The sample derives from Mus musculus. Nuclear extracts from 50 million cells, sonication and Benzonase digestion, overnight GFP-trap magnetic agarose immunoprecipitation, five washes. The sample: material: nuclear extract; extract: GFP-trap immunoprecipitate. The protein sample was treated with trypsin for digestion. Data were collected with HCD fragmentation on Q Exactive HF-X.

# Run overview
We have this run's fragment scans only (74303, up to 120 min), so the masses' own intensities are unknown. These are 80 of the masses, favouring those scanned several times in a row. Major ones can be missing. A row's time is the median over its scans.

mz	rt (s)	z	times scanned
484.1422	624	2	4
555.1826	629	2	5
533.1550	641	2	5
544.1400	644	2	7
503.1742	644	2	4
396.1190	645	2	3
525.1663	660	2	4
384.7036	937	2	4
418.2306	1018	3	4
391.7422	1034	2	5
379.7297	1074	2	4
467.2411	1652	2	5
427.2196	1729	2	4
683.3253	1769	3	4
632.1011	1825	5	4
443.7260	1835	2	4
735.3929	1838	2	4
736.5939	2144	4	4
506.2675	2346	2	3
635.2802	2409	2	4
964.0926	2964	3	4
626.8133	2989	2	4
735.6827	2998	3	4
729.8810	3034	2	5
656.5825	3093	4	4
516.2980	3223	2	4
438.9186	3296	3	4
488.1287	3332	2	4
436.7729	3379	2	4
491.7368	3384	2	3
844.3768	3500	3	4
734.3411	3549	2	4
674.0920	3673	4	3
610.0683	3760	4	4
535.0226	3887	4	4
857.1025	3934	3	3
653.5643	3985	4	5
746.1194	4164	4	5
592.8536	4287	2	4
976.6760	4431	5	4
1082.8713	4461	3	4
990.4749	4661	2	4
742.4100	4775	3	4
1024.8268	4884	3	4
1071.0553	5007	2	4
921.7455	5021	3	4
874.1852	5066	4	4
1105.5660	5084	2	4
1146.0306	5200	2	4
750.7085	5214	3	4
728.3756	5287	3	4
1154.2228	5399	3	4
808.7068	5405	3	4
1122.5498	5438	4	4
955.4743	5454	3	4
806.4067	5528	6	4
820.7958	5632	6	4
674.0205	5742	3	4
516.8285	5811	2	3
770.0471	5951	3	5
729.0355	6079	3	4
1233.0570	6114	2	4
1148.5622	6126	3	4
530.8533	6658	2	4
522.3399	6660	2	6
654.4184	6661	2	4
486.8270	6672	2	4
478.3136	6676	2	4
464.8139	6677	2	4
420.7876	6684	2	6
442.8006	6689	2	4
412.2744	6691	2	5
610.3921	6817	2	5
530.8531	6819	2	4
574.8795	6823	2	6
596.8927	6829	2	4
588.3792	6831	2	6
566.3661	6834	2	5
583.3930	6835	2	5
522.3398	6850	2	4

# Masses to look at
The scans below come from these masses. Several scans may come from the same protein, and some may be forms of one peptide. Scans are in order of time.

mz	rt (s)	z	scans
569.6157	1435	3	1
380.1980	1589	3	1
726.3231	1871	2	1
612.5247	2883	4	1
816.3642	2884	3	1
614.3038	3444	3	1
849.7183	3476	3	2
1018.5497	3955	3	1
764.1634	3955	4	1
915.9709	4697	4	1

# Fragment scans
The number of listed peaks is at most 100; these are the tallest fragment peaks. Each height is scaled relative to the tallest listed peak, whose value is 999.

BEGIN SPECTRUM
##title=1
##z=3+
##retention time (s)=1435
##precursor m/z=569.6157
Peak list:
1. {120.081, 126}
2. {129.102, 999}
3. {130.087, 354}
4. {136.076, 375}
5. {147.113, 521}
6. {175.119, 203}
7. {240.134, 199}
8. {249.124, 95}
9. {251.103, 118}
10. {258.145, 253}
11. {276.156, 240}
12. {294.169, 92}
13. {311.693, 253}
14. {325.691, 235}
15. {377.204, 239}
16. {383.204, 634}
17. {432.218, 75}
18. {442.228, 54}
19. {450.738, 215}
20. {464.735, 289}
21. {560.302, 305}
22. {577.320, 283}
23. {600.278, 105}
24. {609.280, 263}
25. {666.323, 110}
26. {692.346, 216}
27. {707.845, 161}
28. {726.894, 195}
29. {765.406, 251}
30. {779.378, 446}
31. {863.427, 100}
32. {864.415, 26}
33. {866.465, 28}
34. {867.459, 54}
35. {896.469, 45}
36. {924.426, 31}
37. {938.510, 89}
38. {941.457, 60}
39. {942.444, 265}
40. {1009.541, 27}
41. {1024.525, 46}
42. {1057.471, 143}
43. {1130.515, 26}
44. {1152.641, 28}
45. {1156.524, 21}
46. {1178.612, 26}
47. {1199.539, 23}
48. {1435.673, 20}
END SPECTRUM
Peptide call: HRKEVDYSDSLTEK
Match probability: 0.99
Ion assignments: {"y1-H2O": 129.102, "y1-NH3": 130.087, "imm(Y)": 136.076, "y1": 147.113, "int YS": 251.103, "y2-H2O": 258.145, "y2": 276.156, "b2": 294.169, "b5++": 325.691, "y3": 377.204, "b6++": 383.204, "b7++": 464.735, "y5": 577.320, "b10-H2O++": 600.278, "b10++": 609.280, "y6": 692.346, "b6": 765.406, "y7": 779.378, "y8-H2O": 924.426, "y8": 942.444, "y9": 1057.471, "b9": 1130.515, "b10-H2O": 1199.539}

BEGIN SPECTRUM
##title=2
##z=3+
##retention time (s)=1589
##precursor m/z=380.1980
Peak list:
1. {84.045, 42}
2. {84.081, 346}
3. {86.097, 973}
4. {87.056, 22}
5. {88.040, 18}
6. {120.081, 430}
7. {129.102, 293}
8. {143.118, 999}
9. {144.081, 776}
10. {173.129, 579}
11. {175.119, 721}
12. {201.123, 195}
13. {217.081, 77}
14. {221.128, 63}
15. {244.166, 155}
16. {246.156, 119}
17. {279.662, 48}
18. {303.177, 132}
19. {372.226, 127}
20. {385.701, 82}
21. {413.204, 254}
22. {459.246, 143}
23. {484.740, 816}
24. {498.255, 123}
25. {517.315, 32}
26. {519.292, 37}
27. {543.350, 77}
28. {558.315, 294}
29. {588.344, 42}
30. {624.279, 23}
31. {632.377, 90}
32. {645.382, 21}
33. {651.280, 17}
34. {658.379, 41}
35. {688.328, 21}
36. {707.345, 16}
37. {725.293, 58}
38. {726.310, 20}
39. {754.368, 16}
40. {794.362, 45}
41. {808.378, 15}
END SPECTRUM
Peptide call: none found

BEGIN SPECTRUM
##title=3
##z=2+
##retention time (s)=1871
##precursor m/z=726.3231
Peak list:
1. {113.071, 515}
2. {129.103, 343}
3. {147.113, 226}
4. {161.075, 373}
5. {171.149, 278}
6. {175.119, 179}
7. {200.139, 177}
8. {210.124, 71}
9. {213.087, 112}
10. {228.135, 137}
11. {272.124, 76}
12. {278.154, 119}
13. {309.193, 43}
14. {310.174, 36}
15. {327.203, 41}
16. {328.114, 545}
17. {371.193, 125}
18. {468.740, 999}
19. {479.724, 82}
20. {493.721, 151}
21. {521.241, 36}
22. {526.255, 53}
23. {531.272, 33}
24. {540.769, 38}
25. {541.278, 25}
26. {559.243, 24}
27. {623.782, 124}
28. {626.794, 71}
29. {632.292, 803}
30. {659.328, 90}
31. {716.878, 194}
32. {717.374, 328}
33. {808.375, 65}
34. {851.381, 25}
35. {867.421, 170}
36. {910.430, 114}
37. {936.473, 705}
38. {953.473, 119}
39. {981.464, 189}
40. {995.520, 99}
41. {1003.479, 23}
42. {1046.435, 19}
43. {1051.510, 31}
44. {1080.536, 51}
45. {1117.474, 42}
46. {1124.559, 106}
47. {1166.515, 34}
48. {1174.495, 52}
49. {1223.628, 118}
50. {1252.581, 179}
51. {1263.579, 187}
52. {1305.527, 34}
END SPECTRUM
Peptide call: GMPDDPRYNQMK
Match probability: 0.99
Ion assignments: {"y1-H2O": 129.103, "y1": 147.113, "a2": 161.075, "int PD": 213.087, "y2": 278.154, "int PDD": 328.114, "y7++": 468.740, "y8++": 526.255, "y10-NH3++": 623.782, "y10++": 632.292, "int PRYNQ": 659.328, "y7": 936.473, "b9": 1046.435, "y8": 1051.510, "y9": 1166.515, "b10": 1174.495, "y10": 1263.579, "b11": 1305.527}
Probable co-eluting peptide: QVVEKVETEYAR (2+), giving y1 175.119, b2 228.135, b3 327.203, y7 867.421, y8 995.520, y9 1124.559, y10 1223.628

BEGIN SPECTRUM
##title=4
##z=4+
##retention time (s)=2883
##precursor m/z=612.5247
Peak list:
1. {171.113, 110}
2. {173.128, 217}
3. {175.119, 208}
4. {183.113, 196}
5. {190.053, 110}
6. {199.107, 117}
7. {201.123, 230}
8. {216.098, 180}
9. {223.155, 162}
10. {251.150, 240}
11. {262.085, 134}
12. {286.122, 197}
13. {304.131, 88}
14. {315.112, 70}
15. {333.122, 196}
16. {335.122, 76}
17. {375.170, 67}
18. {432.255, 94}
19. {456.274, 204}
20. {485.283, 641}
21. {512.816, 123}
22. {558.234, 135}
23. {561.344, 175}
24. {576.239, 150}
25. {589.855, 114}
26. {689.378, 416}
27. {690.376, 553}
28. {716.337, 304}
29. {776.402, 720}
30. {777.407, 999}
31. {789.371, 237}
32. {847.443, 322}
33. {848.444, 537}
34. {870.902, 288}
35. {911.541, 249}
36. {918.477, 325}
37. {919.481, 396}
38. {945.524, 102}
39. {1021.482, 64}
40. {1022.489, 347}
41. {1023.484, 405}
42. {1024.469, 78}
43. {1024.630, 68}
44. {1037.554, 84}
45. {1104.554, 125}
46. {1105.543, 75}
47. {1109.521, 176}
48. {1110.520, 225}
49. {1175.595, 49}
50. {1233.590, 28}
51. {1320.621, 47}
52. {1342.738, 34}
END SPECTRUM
Peptide call: TNMQTMYEQSEWGWKDREK
Match probability: 0.99
Ion assignments: {"b2": 216.098, "y3": 432.255, "b5-H2O": 558.234, "b5": 576.239, "y11-NH3++": 716.337, "y12++": 789.371, "y13++": 870.902, "y7": 918.477, "y8": 1104.554, "y9": 1233.590, "y10": 1320.621}

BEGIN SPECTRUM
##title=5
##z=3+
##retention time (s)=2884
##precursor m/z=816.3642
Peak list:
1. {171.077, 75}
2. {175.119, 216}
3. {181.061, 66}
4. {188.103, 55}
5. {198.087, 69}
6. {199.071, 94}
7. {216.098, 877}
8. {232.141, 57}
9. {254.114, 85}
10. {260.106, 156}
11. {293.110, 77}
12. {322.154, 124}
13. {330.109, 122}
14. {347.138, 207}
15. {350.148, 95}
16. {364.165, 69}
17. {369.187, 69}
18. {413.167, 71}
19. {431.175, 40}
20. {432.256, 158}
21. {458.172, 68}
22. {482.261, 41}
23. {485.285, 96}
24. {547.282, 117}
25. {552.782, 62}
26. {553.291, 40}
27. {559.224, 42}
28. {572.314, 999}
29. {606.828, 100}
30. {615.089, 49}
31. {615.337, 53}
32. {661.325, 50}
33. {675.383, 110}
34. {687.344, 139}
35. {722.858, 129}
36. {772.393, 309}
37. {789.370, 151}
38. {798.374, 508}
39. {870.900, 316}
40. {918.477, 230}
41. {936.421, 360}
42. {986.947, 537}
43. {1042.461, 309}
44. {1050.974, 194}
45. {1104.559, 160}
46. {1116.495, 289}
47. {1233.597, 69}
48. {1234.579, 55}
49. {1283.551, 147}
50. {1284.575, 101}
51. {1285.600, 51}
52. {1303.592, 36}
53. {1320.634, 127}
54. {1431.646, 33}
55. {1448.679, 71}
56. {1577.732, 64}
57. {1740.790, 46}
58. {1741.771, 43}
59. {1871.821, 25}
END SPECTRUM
Same neutral mass as scan 4, in a different charge state and at about the same time. Recurring here: that scan's b2, y3, y7, y8, y9, y10, y12++ and y13++.
Peptide call: TNMQTMYEQSEWGWKDREK
Match probability: 0.99
Ion assignments: {"a2": 188.103, "b2-H2O": 198.087, "b2-NH3": 199.071, "b2": 216.098, "int MQ": 260.106, "int YE": 293.110, "b3-NH3": 330.109, "b3": 347.138, "y3": 432.256, "b4-NH3": 458.172, "y4": 547.282, "y8++": 552.782, "y5": 675.383, "y12++": 789.370, "y13++": 870.900, "y7": 918.477, "y14++": 936.421, "y15++": 986.947, "y16-NH3++": 1042.461, "y16++": 1050.974, "y8": 1104.559, "y17++": 1116.495, "y9": 1233.597, "y10": 1320.634, "y11": 1448.679, "y12": 1577.732, "y13": 1740.790, "y14": 1871.821}

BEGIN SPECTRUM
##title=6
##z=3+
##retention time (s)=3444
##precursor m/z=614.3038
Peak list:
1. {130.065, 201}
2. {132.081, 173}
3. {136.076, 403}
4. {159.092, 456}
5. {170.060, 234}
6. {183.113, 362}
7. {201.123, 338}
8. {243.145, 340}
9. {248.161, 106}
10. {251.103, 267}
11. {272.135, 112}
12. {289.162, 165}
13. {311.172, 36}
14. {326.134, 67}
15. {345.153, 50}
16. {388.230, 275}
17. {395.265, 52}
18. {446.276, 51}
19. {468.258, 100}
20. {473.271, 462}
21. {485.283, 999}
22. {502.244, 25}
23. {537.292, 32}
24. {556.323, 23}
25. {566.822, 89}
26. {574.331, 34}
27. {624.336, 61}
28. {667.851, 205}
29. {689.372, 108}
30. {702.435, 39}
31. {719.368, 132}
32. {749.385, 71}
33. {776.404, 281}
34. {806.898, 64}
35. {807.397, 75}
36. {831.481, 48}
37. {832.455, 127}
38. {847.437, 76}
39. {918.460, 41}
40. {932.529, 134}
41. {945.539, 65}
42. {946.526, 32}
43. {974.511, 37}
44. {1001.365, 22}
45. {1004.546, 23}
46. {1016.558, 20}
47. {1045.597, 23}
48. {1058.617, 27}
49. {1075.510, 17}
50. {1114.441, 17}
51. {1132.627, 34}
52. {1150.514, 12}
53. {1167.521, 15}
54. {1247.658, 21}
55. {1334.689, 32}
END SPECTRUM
Peptide call: EVDYSDSLTEKQWLK
Match probability: 0.99
Ion assignments: {"imm(Y)": 136.076, "imm(W)": 159.092, "a2": 201.123, "b3-H2O": 326.134, "y3": 446.276, "y4-H2O": 556.323, "y9++": 566.822, "y4": 574.331, "y10++": 624.336, "y11++": 667.851, "y5": 702.435, "y12++": 749.385, "y13++": 806.898, "y13++ 13C": 807.397, "y6": 831.481, "y14-H2O++": 847.437, "y7": 932.529, "y8": 1045.597, "y9": 1132.627, "y10": 1247.658, "y11": 1334.689}
Probable co-eluting peptide: APILIATDVASR (2+), giving b4 395.265, y7 719.368, y8 832.455, y9 945.539, y10 1058.617

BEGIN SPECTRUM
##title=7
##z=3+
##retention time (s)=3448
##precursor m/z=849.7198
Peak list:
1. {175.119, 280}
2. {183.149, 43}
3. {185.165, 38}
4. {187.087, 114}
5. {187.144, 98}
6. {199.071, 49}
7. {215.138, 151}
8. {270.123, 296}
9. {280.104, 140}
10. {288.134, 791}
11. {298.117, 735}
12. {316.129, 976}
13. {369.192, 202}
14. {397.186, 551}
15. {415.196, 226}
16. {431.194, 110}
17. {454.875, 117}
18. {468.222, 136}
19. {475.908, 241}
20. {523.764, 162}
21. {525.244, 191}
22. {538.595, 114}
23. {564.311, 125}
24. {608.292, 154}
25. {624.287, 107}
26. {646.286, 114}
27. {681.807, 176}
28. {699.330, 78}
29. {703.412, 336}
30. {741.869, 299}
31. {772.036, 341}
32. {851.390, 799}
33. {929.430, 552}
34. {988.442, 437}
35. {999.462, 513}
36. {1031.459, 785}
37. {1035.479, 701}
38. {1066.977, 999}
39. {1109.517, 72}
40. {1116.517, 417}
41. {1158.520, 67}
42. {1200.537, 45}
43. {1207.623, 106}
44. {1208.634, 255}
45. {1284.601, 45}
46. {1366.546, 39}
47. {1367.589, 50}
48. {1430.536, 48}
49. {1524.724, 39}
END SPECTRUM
Peptide call: no peptide assigned

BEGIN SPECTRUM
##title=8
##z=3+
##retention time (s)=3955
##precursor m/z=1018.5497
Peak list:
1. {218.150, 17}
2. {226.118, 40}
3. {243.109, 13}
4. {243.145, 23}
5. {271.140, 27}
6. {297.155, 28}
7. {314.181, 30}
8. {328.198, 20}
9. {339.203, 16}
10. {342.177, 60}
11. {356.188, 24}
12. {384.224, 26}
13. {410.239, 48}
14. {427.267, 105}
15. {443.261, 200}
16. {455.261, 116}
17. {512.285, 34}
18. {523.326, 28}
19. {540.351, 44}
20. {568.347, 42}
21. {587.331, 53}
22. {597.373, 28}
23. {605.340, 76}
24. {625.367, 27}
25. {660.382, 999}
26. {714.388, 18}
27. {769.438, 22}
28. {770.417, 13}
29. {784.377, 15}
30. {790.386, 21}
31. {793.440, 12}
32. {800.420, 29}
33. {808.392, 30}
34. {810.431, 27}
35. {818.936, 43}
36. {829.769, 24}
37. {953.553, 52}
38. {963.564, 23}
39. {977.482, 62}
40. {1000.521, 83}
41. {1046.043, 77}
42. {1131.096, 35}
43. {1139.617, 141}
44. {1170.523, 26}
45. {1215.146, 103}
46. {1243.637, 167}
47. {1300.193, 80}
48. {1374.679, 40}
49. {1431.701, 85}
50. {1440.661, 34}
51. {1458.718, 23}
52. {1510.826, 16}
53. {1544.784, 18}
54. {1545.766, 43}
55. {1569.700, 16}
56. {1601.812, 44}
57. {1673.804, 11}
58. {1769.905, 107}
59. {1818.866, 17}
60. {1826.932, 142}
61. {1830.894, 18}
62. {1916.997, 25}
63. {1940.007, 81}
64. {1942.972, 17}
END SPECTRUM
Peptide call: LAGGGVLGPAGLGPAQTPPYRPGPPDPPPPPR
Match probability: 0.90
Ion assignments: {"int GPA": 226.118, "int AGGG": 243.109, "int GGGV": 271.140, "int PAQ": 297.155, "int LGPA": 339.203, "a6": 427.267, "b6": 455.261, "a7": 540.351, "b7": 568.347, "a8": 597.373, "b8": 625.367, "y6": 660.382, "y15++": 818.936, "b12": 963.564, "y20++": 1046.043, "y22++": 1131.096, "y24++": 1215.146, "y26++": 1300.193}

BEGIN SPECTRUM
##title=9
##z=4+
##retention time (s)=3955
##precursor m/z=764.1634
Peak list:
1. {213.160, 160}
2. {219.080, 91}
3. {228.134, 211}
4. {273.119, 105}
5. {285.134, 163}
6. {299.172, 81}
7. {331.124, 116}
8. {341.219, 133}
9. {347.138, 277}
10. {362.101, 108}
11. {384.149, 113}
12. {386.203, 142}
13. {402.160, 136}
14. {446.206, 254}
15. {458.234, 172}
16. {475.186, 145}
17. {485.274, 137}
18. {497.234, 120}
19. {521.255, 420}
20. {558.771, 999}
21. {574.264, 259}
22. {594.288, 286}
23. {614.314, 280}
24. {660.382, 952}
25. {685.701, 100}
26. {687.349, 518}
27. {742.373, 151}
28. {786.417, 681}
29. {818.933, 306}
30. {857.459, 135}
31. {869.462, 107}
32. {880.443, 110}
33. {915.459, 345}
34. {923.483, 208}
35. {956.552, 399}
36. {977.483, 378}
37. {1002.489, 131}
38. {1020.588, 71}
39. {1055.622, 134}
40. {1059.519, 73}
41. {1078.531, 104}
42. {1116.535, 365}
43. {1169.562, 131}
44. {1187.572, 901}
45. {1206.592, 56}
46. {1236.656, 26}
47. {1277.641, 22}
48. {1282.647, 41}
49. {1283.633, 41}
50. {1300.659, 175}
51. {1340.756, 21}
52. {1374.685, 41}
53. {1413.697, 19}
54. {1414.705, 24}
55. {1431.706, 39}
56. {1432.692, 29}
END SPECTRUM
Peptide call: LAGGGVLGPAGLGPAQTPPYRPGPPDPPPPPR
Match probability: 0.60
Competing matches: something else 0.40
Ion assignments: {"b4": 299.172, "y6": 660.382, "y15++": 818.933, "y16++": 869.462, "b13": 1020.588}

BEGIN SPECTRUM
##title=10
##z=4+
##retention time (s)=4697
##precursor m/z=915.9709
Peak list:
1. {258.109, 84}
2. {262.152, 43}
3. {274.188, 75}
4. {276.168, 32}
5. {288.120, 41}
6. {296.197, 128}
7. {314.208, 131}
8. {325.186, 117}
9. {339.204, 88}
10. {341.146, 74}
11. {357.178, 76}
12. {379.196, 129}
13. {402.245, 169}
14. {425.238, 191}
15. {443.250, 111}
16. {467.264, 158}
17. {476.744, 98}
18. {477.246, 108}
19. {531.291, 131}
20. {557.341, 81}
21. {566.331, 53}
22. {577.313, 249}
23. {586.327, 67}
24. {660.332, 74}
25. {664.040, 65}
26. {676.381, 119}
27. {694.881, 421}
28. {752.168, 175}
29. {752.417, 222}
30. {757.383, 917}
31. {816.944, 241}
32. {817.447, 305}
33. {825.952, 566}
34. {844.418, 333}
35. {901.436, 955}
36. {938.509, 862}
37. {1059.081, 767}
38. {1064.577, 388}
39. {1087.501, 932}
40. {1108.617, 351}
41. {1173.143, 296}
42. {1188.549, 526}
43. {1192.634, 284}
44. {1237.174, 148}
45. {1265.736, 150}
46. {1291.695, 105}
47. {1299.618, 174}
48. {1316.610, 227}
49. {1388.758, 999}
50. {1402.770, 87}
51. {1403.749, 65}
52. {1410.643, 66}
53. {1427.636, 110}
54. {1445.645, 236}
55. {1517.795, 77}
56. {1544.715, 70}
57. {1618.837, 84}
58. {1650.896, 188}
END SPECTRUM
Peptide call: RLSLSPALQDALHTFPQLQVEQTGEGSPEEGAVR
Match probability: 0.99
Ion assignments: {"int EQ": 258.109, "y2": 274.188, "int TGE": 288.120, "int LSL-H2O": 296.197, "int LSL": 314.208, "int PQL": 339.204, "int LQD": 357.178, "y7++": 379.196, "y4": 402.245, "int PQLQ": 467.264, "y5": 531.291, "b5": 557.341, "int PQLQV": 566.331, "y6": 660.332, "b14++": 752.417, "y7": 757.383, "b15-H2O++": 816.944, "b15-NH3++": 817.447, "b15++": 825.952, "y8": 844.418, "y9": 901.436, "b17++": 938.509, "b19++": 1059.081, "b10-NH3": 1064.577, "y11": 1087.501, "b20++": 1108.617, "b21++": 1173.143, "y12": 1188.549, "b22++": 1237.174, "y13": 1316.610, "b13": 1402.770, "y14-H2O": 1427.636, "y14": 1445.645, "y15": 1544.715, "b15": 1650.896}

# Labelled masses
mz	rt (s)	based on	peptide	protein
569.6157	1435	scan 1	HRKEVDYSDSLTEK	Smarca4
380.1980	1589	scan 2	unknown	-
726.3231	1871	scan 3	GMPDDPRYNQMK	Smarca4
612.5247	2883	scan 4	TNMQTMYEQSEWGWKDREK	Naa40
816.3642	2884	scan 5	TNMQTMYEQSEWGWKDREK	Naa40
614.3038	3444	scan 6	EVDYSDSLTEKQWLK	Smarca4
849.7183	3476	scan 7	unknown	-
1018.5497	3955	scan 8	LAGGGVLGPAGLGPAQTPPYRPGPPDPPPPPR	Prr12
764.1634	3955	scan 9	LAGGGVLGPAGLGPAQTPPYRPGPPDPPPPPR (uncertain)	Prr12, if the peptide is right
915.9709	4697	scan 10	RLSLSPALQDALHTFPQLQVEQTGEGSPEEGAVR	Prr12

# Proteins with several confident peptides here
- Scans 1, 3 and 6: 3 peptides of SWI/SNF-related matrix-associated actin-dependent regulator of chromatin subfamily A member 4 (Smarca4, Q3TKT4). These scans cover residues 83-94 and 1340-1357 of its 1613 residues.
- Scans 8 and 10: 2 peptides of Proline-rich protein 12 (Prr12, E9PYL2). These scans cover residues 208-239 and 1898-1931 of its 2035 residues. Scan 9 may belong here too.